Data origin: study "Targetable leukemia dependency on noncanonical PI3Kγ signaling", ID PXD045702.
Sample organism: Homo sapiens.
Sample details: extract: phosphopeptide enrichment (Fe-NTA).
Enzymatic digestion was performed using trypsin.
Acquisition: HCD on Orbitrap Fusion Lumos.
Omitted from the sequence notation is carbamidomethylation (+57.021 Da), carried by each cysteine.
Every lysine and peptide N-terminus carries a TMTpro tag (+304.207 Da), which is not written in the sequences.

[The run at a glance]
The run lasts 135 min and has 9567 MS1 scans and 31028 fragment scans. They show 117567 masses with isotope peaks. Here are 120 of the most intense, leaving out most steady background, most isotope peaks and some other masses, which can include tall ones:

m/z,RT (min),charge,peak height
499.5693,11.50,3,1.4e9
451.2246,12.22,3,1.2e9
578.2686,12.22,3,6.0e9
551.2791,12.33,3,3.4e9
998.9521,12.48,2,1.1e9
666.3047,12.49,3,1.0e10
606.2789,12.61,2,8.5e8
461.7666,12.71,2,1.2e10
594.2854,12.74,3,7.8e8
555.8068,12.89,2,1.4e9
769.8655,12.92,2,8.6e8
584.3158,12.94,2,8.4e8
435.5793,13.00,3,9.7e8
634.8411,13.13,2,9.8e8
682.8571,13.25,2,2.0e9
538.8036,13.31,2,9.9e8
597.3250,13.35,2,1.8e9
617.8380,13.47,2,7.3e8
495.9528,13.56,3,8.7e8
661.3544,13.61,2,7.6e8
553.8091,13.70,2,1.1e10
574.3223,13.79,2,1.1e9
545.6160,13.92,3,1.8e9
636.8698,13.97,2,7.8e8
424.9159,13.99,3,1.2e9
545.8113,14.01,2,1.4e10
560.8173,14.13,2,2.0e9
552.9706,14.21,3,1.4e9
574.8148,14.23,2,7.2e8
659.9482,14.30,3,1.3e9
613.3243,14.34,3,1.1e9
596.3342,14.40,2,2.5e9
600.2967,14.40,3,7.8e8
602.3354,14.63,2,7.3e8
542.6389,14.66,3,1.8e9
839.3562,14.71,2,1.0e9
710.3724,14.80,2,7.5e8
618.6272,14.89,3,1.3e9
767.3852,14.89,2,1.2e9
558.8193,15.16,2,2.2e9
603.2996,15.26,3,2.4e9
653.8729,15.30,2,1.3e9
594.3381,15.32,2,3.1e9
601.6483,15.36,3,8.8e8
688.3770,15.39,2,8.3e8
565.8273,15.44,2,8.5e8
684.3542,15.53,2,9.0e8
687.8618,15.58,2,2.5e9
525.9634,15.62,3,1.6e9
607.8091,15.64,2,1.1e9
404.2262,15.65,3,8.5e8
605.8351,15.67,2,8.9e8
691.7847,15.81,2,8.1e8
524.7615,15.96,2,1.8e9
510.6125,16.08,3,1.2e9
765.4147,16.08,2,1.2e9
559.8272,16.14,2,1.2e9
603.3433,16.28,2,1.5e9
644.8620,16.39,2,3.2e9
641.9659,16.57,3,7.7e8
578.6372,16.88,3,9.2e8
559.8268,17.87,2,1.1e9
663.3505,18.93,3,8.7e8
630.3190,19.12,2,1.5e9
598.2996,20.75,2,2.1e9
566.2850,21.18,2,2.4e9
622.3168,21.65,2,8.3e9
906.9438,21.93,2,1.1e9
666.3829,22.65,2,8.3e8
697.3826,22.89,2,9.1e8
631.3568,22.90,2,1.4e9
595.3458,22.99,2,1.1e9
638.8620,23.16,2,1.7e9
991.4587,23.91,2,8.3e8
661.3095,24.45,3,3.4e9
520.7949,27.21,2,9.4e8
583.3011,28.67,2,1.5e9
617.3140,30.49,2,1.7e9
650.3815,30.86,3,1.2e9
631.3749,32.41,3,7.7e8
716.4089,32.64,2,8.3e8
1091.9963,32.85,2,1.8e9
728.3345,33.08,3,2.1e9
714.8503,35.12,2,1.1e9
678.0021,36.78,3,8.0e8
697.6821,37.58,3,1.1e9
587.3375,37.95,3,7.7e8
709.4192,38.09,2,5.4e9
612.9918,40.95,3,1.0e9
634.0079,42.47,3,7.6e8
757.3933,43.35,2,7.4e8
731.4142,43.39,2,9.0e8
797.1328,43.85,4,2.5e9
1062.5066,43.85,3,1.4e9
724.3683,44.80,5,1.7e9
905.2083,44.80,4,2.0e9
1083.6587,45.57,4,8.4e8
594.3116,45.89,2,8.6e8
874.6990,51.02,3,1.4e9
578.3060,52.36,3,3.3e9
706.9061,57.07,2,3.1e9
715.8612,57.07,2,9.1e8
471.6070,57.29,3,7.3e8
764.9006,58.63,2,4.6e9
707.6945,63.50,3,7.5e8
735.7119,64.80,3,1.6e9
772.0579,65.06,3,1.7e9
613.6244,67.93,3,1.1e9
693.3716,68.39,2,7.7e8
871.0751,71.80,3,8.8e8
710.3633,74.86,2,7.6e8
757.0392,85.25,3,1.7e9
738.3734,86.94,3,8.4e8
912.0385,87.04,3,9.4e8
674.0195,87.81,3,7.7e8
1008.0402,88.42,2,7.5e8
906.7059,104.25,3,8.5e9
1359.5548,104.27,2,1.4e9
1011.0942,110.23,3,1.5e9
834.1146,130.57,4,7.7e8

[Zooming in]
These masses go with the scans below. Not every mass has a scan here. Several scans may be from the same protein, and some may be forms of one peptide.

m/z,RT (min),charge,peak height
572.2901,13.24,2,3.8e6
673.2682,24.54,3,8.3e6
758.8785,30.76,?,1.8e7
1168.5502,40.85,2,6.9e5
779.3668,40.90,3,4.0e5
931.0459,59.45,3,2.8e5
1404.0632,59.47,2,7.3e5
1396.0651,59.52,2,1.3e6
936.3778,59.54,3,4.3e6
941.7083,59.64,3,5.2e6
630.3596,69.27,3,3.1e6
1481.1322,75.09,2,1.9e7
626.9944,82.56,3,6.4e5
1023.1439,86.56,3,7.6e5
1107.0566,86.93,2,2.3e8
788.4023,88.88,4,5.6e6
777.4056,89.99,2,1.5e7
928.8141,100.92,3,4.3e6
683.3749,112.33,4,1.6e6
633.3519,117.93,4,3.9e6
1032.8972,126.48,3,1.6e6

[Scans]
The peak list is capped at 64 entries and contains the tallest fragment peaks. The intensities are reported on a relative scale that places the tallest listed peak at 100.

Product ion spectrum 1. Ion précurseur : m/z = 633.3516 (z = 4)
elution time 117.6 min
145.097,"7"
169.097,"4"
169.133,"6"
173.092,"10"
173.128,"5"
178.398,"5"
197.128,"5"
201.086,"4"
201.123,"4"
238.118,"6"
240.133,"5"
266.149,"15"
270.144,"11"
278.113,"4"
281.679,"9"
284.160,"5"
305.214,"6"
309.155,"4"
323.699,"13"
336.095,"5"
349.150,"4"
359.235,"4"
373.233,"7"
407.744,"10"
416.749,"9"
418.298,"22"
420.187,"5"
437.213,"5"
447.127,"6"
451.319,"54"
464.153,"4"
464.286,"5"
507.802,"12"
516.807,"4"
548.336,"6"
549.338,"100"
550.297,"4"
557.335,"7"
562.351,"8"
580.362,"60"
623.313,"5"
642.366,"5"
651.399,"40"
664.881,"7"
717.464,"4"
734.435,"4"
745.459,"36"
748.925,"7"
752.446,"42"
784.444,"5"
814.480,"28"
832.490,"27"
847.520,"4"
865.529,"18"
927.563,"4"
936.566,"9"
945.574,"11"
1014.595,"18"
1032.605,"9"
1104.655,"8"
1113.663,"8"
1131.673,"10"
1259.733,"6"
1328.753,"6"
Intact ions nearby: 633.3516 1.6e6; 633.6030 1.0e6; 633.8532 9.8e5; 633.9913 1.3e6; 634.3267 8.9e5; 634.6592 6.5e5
Labelled peaks: 451.32: y1, 580.36: y2, 651.40: y3, 752.45: y4, 865.53: y5, 936.57: y6, 1104.66: y8, 418.30: b1, 549.34: b2, 745.46: b4, 832.49: b5, 945.57: b6, 1032.61: b7, 1131.67: b8, 1259.73: b9, 562.35: y2-H2O, 281.68: y2-H2O++, 734.44: y4-H2O, 847.52: y5-H2O, 814.48: b5-H2O, 927.56: b6-H2O, 1014.60: b7-H2O, 1113.66: b8-H2O, 1328.75: b10-H3PO4, 717.46: a4, 145.10: internal TA-CO, 169.10: internal PA, 169.13: internal PV-CO, 173.09: internal TA, 173.13: internal SL-CO, 197.13: internal PV, 201.09: internal AE, 201.12: internal SL, 240.13: internal PAA, 266.15: internal PVS-H2O, 284.16: internal PVS, 336.10: internal S[+79.9663]PA, 464.15: internal QS[+79.9663]PA, 305.21: tag ion
Peptide candidates:
1) LMPVSLSVQS[+79.9663]PAALTAEK: 0.99
Source protein: Protein HIRA (HIRA, P54198)

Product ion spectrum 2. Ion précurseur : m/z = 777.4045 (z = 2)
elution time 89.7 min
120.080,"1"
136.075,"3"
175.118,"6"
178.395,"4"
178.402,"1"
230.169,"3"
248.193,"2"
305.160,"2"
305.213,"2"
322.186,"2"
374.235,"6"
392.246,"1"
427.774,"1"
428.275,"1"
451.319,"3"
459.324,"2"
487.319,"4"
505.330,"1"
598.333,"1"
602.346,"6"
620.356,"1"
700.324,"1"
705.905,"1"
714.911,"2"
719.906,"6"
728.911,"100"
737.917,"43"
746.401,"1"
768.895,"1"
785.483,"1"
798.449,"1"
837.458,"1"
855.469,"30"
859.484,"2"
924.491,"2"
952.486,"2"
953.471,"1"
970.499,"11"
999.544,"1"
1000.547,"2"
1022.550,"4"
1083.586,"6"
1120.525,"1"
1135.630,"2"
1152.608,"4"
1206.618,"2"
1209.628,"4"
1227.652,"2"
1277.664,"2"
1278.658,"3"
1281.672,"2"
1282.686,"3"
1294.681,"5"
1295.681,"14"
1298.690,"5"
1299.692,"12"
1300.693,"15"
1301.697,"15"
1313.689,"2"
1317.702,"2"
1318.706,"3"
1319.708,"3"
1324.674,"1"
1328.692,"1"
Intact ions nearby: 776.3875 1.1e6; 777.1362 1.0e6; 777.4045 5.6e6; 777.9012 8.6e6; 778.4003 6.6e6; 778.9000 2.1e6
Labelled peaks: 175.12: y1, 322.19: y2, 598.33: y4, 798.45: y6, 855.47: y7, 305.16: y2-NH3, 837.46: y7-H2O, 952.49: y8-NH3, 487.32: b2-H3PO4, 768.90: precursor-NH3++, 120.08: imm(F), 136.08: imm(Y), 305.21: tag ion
Peptide candidates:
1) S[+79.9663]INGSLYIFR: 0.90
Source protein: Phosphatidylinositol 3,4,5-trisphosphate-dependent Rac exchanger 1 protein (PREX1, Q8TCU6)

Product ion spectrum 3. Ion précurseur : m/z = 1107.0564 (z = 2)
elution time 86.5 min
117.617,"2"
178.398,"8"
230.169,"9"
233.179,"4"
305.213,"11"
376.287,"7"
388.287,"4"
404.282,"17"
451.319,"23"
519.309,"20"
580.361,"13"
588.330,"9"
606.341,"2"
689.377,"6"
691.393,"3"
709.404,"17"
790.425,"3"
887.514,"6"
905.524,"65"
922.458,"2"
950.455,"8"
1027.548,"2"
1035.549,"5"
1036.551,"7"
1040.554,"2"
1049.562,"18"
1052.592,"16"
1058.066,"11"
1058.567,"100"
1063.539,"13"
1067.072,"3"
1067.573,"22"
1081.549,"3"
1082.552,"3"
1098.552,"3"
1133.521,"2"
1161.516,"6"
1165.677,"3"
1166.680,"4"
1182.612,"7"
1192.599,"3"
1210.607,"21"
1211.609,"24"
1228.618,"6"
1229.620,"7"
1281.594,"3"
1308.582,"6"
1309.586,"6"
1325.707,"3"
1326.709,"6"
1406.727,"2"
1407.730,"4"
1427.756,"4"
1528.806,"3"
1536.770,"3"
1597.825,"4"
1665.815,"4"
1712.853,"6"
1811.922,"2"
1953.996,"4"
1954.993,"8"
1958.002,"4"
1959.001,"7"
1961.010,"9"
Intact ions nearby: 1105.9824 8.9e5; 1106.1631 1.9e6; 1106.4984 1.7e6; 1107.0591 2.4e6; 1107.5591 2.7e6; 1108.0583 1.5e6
Labelled peaks: 451.32: y1, 580.36: y2, 709.40: y3, 905.52: y5, 1052.59: y6, 1165.68: y7, 1325.71: y8, 404.28: b1, 519.31: b2, 606.34: b3, 1161.52: b7, 1308.58: b8, 691.39: y3-H2O, 887.51: y5-H2O, 588.33: b3-H2O, 689.38: b4-H3PO4, 790.43: b5-H3PO4, 950.46: b6-H3PO4, 1063.54: b7-H3PO4, 1210.61: b8-H3PO4, 1406.73: b10-H3PO4, 376.29: a1, 1133.52: a7, 1058.07: precursor-H3PO4++, 305.21: tag ion, 1166.68: y7 isotope, 1211.61: b8-H3PO4 isotope, 1309.59: b8 isotope, 1407.73: b10-H3PO4 isotope
Peptide candidates:
1) VDST[+79.9663]TCLFPVEEK: 0.65
2) VDSTT[+79.9663]CLFPVEEK: 0.20
3) VDS[+79.9663]TTCLFPVEEK: 0.15
Source protein: Glutamine--fructose-6-phosphate aminotransferase [isomerizing] 1 (GFPT1, Q06210)

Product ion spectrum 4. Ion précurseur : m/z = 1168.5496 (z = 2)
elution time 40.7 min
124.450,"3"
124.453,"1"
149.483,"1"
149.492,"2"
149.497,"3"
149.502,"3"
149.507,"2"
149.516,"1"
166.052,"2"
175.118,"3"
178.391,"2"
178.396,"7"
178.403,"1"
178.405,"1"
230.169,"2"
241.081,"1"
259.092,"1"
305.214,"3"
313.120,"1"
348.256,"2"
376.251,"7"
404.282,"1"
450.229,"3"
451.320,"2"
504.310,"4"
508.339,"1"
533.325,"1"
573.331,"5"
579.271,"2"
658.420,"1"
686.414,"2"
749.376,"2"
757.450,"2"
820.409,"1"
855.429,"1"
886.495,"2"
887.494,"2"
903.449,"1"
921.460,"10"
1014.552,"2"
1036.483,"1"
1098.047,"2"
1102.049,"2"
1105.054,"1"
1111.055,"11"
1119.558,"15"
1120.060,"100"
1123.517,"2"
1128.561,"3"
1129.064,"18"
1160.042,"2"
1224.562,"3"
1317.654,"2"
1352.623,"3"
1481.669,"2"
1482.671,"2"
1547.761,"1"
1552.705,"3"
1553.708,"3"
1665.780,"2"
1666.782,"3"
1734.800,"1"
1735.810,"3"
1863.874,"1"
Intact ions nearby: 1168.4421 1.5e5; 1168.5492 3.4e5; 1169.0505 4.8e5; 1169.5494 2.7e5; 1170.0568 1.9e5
Labelled peaks: 175.12: y1, 450.23: y4, 579.27: y5, 749.38: y7, 820.41: y8, 921.46: y9, 1036.48: y10, 1123.52: y11, 1224.56: y12, 1352.62: y13, 1481.67: y14, 1552.71: y15, 1665.78: y16, 376.25: b1, 504.31: b2, 855.43: b5, 903.45: y9-H2O, 1734.80: y17-H3PO4, 573.33: b3-H3PO4, 686.41: b4-H3PO4, 757.45: b5-H3PO4, 886.50: b6-H3PO4, 1014.55: b7-H3PO4, 1317.65: b10-H3PO4, 348.26: a1, 1119.56: precursor-H3PO4++, 1160.04: precursor-NH3++, 305.21: tag ion, 887.49: b6-H3PO4 isotope, 1482.67: y14 isotope, 1553.71: y15 isotope, 1666.78: y16 isotope
Peptide candidates:
1) AQS[+79.9663]LAEQTSDTAGLESSTR: 0.99
Source protein: Transcriptional repressor NF-X1 (NFX1, Q12986)

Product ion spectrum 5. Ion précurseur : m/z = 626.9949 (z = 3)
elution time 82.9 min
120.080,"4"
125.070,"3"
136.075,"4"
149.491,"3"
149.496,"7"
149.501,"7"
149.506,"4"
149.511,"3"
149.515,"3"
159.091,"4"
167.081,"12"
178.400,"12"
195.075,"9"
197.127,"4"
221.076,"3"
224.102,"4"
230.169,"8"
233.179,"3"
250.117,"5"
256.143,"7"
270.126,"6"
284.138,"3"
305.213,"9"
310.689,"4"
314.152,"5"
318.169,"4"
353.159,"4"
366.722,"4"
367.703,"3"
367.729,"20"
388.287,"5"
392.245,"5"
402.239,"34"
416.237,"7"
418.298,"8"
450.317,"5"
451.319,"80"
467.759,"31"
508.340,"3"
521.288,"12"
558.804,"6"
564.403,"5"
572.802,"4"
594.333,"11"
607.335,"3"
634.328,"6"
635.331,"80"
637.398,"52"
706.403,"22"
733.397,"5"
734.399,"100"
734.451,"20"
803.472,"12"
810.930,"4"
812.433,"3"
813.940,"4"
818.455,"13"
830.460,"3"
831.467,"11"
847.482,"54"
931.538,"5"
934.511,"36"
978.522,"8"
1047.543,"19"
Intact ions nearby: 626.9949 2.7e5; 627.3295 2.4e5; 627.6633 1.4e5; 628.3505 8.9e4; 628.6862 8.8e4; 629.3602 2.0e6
Labelled peaks: 451.32: y1, 637.40: y2, 734.45: y3, 367.73: y3++, 392.25: b1, 521.29: b2, 635.33: b3, 734.40: b4, 847.48: b5, 978.52: b6, 310.69: y2-NH3++, 803.47: y4-H3PO4, 402.24: y4-H3PO4++, 934.51: y5-H3PO4, 467.76: y5-H3PO4++, 830.46: b5-NH3, 1047.54: b7-H3PO4, 607.34: a3, 706.40: a4, 594.33: precursor-H3PO4+++, 256.14: internal PW-CO, 284.14: internal PW, 159.09: imm(W), 305.21: tag ion
Peptide candidates:
1) SENVLMS[+79.9663]PWK: 0.99
Source protein: Protein TASOR 2 (TASOR2, Q5VWN6)

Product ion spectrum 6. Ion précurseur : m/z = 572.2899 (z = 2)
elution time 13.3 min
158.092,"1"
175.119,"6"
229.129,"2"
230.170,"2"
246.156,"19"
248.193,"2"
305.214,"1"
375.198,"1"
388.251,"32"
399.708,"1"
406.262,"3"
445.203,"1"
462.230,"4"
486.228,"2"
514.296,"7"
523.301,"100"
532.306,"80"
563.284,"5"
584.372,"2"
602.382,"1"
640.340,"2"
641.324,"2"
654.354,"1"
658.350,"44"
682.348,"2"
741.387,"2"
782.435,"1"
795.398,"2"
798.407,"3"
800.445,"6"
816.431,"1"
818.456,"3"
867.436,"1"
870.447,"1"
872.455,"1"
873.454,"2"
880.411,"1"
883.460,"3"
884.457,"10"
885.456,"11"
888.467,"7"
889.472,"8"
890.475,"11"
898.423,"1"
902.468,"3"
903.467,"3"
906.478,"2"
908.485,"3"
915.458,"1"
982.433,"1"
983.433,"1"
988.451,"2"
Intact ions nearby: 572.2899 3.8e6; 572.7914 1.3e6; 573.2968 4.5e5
Labelled peaks: 175.12: y1, 246.16: y2, 375.20: y3, 462.23: y4, 658.35: y6, 486.23: b1, 682.35: b3, 898.42: b5, 158.09: y1-NH3, 229.13: y2-NH3, 445.20: y4-NH3, 640.34: y6-H2O, 641.32: y6-NH3, 584.37: b3-H3PO4, 800.45: b5-H3PO4, 880.41: b5-H2O, 654.35: a3, 523.30: precursor-H3PO4++, 563.28: precursor-H2O++, 305.21: tag ion
Peptide candidates:
1) T[+79.9663]PVSEAR: 0.99
Source protein: Protein TASOR 2 (TASOR2, Q5VWN6) (or a close relative)

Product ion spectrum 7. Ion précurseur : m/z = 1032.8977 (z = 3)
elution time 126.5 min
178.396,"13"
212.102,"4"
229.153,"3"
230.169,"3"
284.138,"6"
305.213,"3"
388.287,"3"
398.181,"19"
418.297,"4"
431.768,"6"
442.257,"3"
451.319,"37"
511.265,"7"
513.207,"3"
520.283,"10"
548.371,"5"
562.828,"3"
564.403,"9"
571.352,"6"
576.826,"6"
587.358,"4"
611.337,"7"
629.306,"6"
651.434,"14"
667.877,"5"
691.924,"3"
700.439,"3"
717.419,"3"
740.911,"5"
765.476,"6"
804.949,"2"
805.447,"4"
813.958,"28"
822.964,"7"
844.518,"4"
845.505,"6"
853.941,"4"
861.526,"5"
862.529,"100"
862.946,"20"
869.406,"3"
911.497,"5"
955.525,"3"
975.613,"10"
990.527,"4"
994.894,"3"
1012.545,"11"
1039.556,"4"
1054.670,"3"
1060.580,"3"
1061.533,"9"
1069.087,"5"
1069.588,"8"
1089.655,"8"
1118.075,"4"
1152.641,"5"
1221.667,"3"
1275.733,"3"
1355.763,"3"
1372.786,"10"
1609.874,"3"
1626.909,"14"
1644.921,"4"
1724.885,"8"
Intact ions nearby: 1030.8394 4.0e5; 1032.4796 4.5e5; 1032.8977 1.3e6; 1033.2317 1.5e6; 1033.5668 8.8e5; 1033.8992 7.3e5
Labelled peaks: 451.32: y1, 564.40: y2, 651.43: y3, 765.48: y4, 862.53: y5, 431.77: y5++, 975.61: y6, 1089.66: y7, 1275.73: y8, 1372.79: y9, 911.50: b5, 1039.56: b6, 520.28: b6++, 1152.64: b7, 576.83: b7++, 740.91: b10++, 1724.89: b12, 862.95: b12++, 1061.53: b15++, 1118.08: b16++, 844.52: y5-H2O, 845.51: y5-NH3, 1355.76: y9-NH3, 587.36: b3-H3PO4, 700.44: b4-H3PO4, 1054.67: b7-H3PO4, 1221.67: b8-H2O, 571.35: b8-H3PO4++, 611.34: b8-H2O++, 667.88: b9-H2O++, 691.92: b10-H3PO4++, 1626.91: b12-H3PO4, 813.96: b12-H3PO4++, 853.94: b12-H2O++, 955.53: b14-H3PO4++, 1012.55: b15-H3PO4++, 1069.09: b16-H3PO4++, 212.10: internal PN, 284.14: internal PW, 398.18: internal PWN, 511.27: internal PWNL, 513.21: internal DPWN, 305.21: tag ion, 1069.59: b16-H3PO4++ isotope
Peptide candidates:
1) GRS[+79.9663]LIQISIQEDPWNLPNSIK: 0.99
Source protein: Phosphatidylinositol 3,4,5-trisphosphate-dependent Rac exchanger 1 protein (PREX1, Q8TCU6)

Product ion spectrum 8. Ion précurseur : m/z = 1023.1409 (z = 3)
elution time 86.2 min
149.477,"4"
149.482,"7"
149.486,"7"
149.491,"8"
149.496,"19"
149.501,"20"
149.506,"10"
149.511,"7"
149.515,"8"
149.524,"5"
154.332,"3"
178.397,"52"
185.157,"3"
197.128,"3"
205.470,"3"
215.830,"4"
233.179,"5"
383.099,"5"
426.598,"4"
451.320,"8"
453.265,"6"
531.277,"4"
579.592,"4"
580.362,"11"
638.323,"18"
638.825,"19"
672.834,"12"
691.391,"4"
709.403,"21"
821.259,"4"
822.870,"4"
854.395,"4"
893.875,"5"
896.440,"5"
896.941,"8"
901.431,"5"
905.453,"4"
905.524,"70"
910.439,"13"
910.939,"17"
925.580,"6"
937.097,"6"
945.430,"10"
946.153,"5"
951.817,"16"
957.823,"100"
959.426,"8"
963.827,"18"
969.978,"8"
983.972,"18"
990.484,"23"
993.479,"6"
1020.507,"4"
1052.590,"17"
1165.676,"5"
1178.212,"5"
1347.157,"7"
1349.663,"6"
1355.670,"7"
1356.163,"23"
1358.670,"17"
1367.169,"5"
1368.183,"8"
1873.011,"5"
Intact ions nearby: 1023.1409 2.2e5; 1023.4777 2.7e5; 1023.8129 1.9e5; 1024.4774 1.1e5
Labelled peaks: 451.32: y1, 580.36: y2, 709.40: y3, 905.52: y5, 453.27: y5++, 1052.59: y6, 1165.68: y7, 691.39: y3-H2O, 905.45: b6-H3PO4, 531.28: b7-H3PO4++, 638.32: b9-H3PO4++, 822.87: b12-H3PO4++, 959.43: b14-H3PO4++, 990.48: precursor-H3PO4+++, 638.83: b9-H3PO4++ isotope
Peptide candidates:
1) GSCNLS[+79.9663]RVDS[+79.9663]TTCLFPVEEK: 0.25
2) GS[+79.9663]CNLSRVDS[+79.9663]TTCLFPVEEK: 0.25
3) GSCNLS[+79.9663]RVDSTT[+79.9663]CLFPVEEK: 0.10
4) GS[+79.9663]CNLSRVDSTT[+79.9663]CLFPVEEK: 0.10
Source protein: Glutamine--fructose-6-phosphate aminotransferase [isomerizing] 1 (GFPT1, Q06210), if the peptide is right

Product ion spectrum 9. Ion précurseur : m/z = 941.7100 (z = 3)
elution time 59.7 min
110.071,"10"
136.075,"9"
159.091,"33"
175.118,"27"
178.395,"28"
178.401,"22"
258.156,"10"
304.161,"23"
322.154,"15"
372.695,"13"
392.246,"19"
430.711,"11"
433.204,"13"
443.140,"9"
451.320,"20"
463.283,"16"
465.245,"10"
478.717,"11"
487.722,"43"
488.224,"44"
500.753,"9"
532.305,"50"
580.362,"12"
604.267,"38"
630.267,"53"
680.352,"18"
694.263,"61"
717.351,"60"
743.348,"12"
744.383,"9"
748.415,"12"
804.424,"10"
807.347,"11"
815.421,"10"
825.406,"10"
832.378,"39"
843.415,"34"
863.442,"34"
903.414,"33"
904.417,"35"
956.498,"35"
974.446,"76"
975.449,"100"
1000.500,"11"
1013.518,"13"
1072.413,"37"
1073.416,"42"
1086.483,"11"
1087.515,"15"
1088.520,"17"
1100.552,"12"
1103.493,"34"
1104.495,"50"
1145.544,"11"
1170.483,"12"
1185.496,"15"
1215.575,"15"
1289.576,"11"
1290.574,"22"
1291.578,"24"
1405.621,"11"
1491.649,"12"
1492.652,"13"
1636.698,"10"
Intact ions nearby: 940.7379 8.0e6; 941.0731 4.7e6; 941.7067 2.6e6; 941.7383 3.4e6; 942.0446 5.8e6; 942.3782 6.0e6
Labelled peaks: 175.12: y1, 322.15: y2, 694.26: y5, 807.35: y6, 392.25: b1, 680.35: b4, 843.42: b5, 956.50: b6, 1013.52: b7, 1100.55: b8, 1215.58: b9, 1491.65: b11, 258.16: y2-CH4SO, 630.27: y5-CH4SO, 743.35: y6-CH4SO, 825.41: b5-H2O, 815.42: a5, 136.08: imm(Y), 1492.65: b11 isotope
Peptide candidates:
1) SNSSYLGSDEM[+15.9949]GS[+79.9663]GDELPCDM[+15.9949]R: 0.99
Source protein: Phosphatidylinositol 3,4,5-trisphosphate-dependent Rac exchanger 1 protein (PREX1, Q8TCU6)

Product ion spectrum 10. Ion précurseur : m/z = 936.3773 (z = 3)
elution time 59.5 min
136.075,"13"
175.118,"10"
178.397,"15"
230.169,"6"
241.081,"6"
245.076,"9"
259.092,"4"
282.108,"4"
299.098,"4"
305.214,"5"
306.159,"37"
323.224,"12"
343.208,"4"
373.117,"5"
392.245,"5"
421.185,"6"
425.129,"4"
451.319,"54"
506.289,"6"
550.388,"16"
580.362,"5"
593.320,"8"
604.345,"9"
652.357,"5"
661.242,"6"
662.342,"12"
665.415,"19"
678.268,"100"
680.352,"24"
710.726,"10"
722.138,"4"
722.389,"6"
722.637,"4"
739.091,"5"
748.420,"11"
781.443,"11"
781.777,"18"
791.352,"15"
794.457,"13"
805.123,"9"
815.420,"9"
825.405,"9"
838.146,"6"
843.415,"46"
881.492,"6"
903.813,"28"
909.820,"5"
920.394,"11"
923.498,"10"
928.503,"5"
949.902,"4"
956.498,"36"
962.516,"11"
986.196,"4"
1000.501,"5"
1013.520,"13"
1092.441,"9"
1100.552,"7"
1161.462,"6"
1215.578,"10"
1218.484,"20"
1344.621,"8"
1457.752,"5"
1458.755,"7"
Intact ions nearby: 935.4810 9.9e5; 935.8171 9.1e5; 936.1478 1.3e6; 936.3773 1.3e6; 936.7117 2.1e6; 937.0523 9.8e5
Against scan 9, the neutral mass is about 16.00 Da lighter. Shared peaks include scan 9's b1, b4, b5, b6, b7, b8, b9 and y1. Shifted by that mass: scan 9's y2 to 306.16, y5 to 678.27, y6 to 791.35.
Labelled peaks: 175.12: y1, 306.16: y2, 421.19: y3, 678.27: y5, 791.35: y6, 920.39: y7, 1092.44: y9, 392.25: b1, 506.29: b2, 593.32: b3, 680.35: b4, 843.42: b5, 956.50: b6, 1013.52: b7, 1100.55: b8, 1215.58: b9, 1344.62: b10, 282.11: y4-H2O++, 661.24: y5-NH3, 1161.46: y10-H3PO4, 1218.48: y11-H3PO4, 662.34: b4-H2O, 825.41: b5-H2O, 652.36: a4, 815.42: a5, 928.50: a6, 245.08: internal DE, 373.12: internal PCD, 136.08: imm(Y), 305.21: tag ion
Peptide candidates:
1) SNSSYLGSDEM[+15.9949]GS[+79.9663]GDELPCDMR: 0.99
Source protein: Phosphatidylinositol 3,4,5-trisphosphate-dependent Rac exchanger 1 protein (PREX1, Q8TCU6)

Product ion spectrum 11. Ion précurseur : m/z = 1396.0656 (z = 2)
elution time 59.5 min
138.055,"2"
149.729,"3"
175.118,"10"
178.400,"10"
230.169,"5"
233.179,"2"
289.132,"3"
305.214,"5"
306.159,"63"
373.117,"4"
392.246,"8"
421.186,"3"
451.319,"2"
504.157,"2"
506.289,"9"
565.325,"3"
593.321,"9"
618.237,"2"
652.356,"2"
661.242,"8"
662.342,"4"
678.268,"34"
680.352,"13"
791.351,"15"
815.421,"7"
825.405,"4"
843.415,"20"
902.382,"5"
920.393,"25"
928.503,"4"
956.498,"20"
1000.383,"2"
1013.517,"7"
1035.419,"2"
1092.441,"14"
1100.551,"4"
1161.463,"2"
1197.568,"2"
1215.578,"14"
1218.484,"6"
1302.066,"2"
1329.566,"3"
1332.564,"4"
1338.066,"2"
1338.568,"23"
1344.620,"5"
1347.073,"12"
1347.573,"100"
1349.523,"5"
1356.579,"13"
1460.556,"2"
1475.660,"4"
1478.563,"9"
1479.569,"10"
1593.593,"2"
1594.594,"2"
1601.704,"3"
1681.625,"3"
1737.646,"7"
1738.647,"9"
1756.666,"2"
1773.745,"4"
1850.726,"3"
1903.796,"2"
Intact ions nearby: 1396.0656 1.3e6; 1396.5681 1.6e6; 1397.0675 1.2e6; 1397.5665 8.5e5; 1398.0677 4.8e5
Against scan 10, the neutral mass is about 15.99 Da lighter. Shared peaks include that scan's b10, y1, y2, y3, y5, y6, y7 and y9.
Labelled peaks: 175.12: y1, 306.16: y2, 421.19: y3, 678.27: y5, 791.35: y6, 920.39: y7, 1035.42: y8, 1092.44: y9, 392.25: b1, 506.29: b2, 593.32: b3, 680.35: b4, 843.42: b5, 956.50: b6, 1013.52: b7, 1100.55: b8, 1215.58: b9, 1344.62: b10, 1475.66: b11, 289.13: y2-NH3, 661.24: y5-NH3, 902.38: y7-H2O, 1161.46: y10-H3PO4, 1218.48: y11-H3PO4, 1349.52: y12-H3PO4, 1478.56: y13-H3PO4, 1593.59: y14-H3PO4, 1737.65: y16-H3PO4, 1850.73: y17-H3PO4, 662.34: b4-H2O, 825.41: b5-H2O, 1197.57: b9-H2O, 1601.70: b13-H3PO4, 1773.75: b15-H3PO4, 565.33: a3, 652.36: a4, 815.42: a5, 928.50: a6, 1347.07: precursor-H3PO4++, 373.12: internal PCD, 504.16: internal PCDM, 305.21: tag ion, 1479.57: y13-H3PO4 isotope, 1594.59: y14-H3PO4 isotope, 1738.65: y16-H3PO4 isotope
Peptide candidates:
1) SNSSYLGSDEMGS[+79.9663]GDELPCDMR: 0.99
Source protein: Phosphatidylinositol 3,4,5-trisphosphate-dependent Rac exchanger 1 protein (PREX1, Q8TCU6)

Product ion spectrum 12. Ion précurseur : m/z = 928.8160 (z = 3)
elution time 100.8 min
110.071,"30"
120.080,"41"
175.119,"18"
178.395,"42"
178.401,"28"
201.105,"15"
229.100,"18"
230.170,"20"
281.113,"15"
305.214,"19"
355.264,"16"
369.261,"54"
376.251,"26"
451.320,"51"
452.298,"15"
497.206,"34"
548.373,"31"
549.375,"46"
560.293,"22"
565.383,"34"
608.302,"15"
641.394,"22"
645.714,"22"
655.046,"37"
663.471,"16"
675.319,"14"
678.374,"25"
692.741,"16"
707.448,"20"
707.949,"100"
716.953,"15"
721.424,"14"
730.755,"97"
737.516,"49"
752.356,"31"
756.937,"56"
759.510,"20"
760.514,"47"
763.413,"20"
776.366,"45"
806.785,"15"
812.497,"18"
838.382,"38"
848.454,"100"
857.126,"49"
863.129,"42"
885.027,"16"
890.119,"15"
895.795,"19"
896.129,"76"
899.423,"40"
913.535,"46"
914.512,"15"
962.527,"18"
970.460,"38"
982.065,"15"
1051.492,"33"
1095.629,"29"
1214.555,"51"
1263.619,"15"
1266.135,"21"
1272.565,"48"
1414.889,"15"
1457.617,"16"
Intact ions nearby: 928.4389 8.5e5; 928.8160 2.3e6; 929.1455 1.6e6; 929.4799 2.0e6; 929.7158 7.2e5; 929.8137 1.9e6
Labelled peaks: 497.21: y4, 1272.57: y11, 737.52: b1, 369.26: b1++, 756.94: b8++, 962.53: b12++, 452.30: b3-H3PO4++, 565.38: b5-H3PO4++, 1414.89: b8-H3PO4, 707.95: b8-H3PO4++, 885.03: b11-H3PO4++, 913.54: b12-H3PO4++, 982.07: b13-H3PO4++, 1095.63: b15-H3PO4++, 110.07: imm(H), 305.21: tag ion
Peptide candidates:
1) KPS[+79.9663]LIGLDPEQGHLNPMSY: 0.90
Source protein: Phosphatidylinositol 3,4,5-trisphosphate-dependent Rac exchanger 1 protein (PREX1, Q8TCU6)

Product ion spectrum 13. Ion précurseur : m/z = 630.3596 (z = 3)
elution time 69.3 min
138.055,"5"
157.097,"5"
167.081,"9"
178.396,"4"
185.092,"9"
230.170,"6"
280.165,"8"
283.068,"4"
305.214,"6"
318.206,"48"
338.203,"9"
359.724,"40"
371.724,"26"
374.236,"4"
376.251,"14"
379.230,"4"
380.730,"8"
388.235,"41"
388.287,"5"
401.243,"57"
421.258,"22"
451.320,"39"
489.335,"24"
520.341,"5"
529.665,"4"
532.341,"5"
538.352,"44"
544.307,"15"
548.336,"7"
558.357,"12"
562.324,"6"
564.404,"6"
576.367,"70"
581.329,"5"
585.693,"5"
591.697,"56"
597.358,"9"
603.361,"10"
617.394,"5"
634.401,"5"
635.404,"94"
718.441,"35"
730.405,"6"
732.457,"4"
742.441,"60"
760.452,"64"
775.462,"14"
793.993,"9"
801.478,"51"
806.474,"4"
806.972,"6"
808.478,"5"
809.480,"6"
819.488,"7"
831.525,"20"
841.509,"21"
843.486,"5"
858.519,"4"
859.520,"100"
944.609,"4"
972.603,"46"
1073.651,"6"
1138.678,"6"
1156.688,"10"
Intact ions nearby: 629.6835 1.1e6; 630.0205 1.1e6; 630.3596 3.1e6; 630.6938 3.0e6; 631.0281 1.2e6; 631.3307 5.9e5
Labelled peaks: 451.32: y1, 538.35: y2, 635.40: y3, 318.21: y3++, 376.25: b1, 489.34: b2, 576.37: b3, 760.45: b5, 859.52: b6, 972.60: b7, 1073.65: b8, 520.34: y2-H2O, 617.39: y3-H2O, 718.44: y4-H3PO4, 359.72: y4-H3PO4++, 819.49: y5-H3PO4, 558.36: b3-H2O, 742.44: b5-H2O, 841.51: b6-H2O, 1156.69: b9-H3PO4, 732.46: a5, 831.53: a6, 944.61: a7, 157.10: internal SP-CO, 167.08: internal SP-H2O, 185.09: internal SP, 283.07: internal TT[+79.9663], 305.21: tag ion
Peptide candidates:
1) ALSPSVLTT[+79.9663]PSK: 0.99
Source protein: Protein HIRA (HIRA, P54198)

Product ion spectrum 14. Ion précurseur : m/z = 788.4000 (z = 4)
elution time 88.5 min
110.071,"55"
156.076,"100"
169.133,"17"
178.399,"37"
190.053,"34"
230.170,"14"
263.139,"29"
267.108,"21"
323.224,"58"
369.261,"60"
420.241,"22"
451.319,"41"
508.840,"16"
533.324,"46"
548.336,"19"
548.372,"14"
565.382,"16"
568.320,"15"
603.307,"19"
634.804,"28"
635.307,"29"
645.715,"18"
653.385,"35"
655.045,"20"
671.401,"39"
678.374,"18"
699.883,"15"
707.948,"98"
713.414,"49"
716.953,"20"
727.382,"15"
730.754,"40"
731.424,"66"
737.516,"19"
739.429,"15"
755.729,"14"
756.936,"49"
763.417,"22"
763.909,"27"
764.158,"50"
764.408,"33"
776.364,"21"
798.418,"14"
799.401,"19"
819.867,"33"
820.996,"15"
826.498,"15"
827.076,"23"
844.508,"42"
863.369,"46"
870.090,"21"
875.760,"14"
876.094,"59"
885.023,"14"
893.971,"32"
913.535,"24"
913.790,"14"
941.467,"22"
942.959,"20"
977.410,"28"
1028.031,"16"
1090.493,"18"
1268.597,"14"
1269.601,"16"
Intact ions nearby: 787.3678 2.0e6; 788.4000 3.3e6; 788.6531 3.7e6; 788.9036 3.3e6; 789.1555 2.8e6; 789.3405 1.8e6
Against scan 12, this peptide measures about 366.14 Da heavier. Shared peaks include scan 12's b1, b1++ and b8++. Moved by the same mass: that scan's y4 to 863.37 (y7 here).
Labelled peaks: 156.08: y1, 863.37: y7, 977.41: y8, 1090.49: y9, 819.87: y14++, 737.52: b1, 369.26: b1++, 756.94: b8++, 763.42: b15+++, 267.11: y2-NH3, 508.84: b4-H3PO4++, 565.38: b5-H3PO4++, 707.95: b8-H3PO4++, 821.00: b10-H3PO4++, 885.02: b11-H3PO4++, 913.54: b12-H3PO4++, 763.91: precursor-H3PO4++++, 110.07: imm(H), 764.16: precursor-H3PO4++++ isotope, 764.41: precursor-H3PO4++++ 2nd isotope
Peptide candidates:
1) KPS[+79.9663]LIGLDPEQGHLNPMSYTQH: 0.99
Source protein: Phosphatidylinositol 3,4,5-trisphosphate-dependent Rac exchanger 1 protein (PREX1, Q8TCU6)

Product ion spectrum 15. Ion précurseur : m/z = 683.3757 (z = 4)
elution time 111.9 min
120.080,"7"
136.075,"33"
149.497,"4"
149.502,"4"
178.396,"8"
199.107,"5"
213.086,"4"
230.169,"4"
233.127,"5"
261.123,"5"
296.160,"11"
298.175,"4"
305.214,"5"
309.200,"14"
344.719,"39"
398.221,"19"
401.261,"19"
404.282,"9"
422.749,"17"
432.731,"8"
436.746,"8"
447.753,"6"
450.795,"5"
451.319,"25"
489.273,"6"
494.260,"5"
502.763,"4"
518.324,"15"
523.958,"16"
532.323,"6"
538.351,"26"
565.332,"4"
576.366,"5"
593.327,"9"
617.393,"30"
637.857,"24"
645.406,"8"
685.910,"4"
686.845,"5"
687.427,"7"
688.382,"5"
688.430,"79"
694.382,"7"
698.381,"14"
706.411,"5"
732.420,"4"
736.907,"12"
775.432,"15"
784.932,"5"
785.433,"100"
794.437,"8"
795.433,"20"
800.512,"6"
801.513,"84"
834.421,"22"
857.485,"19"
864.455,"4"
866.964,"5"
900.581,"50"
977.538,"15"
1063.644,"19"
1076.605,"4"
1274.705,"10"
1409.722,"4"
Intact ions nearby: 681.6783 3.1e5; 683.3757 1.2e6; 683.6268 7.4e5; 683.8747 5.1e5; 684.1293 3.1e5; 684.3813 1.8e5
Labelled peaks: 451.32: y1, 538.35: y2, 698.38: y3, 795.43: y4, 398.22: y4++, 686.85: y9++, 834.42: y12++, 404.28: b1, 518.32: b2, 617.39: b3, 688.43: b4, 801.51: b5, 900.58: b6, 1063.64: b7, 864.46: y5-H3PO4, 432.73: y5-H3PO4++, 977.54: y6-H3PO4, 489.27: y6-H3PO4++, 1076.61: y7-H3PO4, 1274.71: y9-H3PO4, 637.86: y9-H3PO4++, 688.38: y10-H3PO4++, 736.91: y11-H3PO4++, 785.43: y12-H3PO4++, 866.96: y13-H3PO4++, 199.11: internal PT, 233.13: internal YP-CO, 261.12: internal YP, 296.16: internal PPT, 298.18: internal PTV, 494.26: internal PPTPT, 593.33: internal PPTPTV, 136.08: imm(Y), 305.21: tag ion
Peptide candidates:
1) VNVALVYPPTPTVIS[+79.9663]PCSK: 0.99
Source protein: Malignant fibrous histiocytoma-amplified sequence 1 (MFHAS1, Q9Y4C4)

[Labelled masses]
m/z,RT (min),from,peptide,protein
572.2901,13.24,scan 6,T[+79.9663]PVSEAR,TASOR2 (or a close relative)
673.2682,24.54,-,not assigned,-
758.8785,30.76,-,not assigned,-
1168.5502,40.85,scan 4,AQS[+79.9663]LAEQTSDTAGLESSTR,NFX1
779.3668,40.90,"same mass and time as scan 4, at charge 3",AQS[+79.9663]LAEQTSDTAGLESSTR,NFX1
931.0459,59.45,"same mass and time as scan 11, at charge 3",SNSSYLGSDEMGS[+79.9663]GDELPCDMR,PREX1
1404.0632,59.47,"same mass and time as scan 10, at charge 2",SNSSYLGSDEM[+15.9949]GS[+79.9663]GDELPCDMR,PREX1
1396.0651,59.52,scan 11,SNSSYLGSDEMGS[+79.9663]GDELPCDMR,PREX1
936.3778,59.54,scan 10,SNSSYLGSDEM[+15.9949]GS[+79.9663]GDELPCDMR,PREX1
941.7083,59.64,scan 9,SNSSYLGSDEM[+15.9949]GS[+79.9663]GDELPCDM[+15.9949]R,PREX1
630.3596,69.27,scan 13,ALSPSVLTT[+79.9663]PSK,HIRA
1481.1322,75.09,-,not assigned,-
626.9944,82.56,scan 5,SENVLMS[+79.9663]PWK,TASOR2
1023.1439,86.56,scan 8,GSCNLS[+79.9663]RVDS[+79.9663]TTCLFPVEEK (only a guess),"GFPT1, if the peptide is right"
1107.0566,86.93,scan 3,VDST[+79.9663]TCLFPVEEK (site uncertain),GFPT1
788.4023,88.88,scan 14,KPS[+79.9663]LIGLDPEQGHLNPMSYTQH,PREX1
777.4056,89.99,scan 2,S[+79.9663]INGSLYIFR,PREX1
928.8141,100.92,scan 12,KPS[+79.9663]LIGLDPEQGHLNPMSY,PREX1
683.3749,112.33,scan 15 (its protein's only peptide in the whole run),VNVALVYPPTPTVIS[+79.9663]PCSK,MFHAS1 (rests on one peptide)
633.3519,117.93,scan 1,LMPVSLSVQS[+79.9663]PAALTAEK,HIRA
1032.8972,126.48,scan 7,GRS[+79.9663]LIQISIQEDPWNLPNSIK,PREX1

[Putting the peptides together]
- Scans 1 and 13: 2 peptides of Protein HIRA (HIRA, P54198). These scans cover residues 547-558 and 652-669 of its 1017 residues.
- Scans 2, 7, 9, 10, 11, 12 and 14: 5 peptides of Phosphatidylinositol 3,4,5-trisphosphate-dependent Rac exchanger 1 protein (PREX1, Q8TCU6). These scans cover residues 319-328, 999-1020, 1188-1209 and 1270-1290 of its 1659 residues.
- Scans 5 and 6: 2 peptides of Protein TASOR 2 (TASOR2, Q5VWN6). These scans cover residues 13-22 and 549-555 of its 2430 residues. 1 of the peptides could also come from a close relative.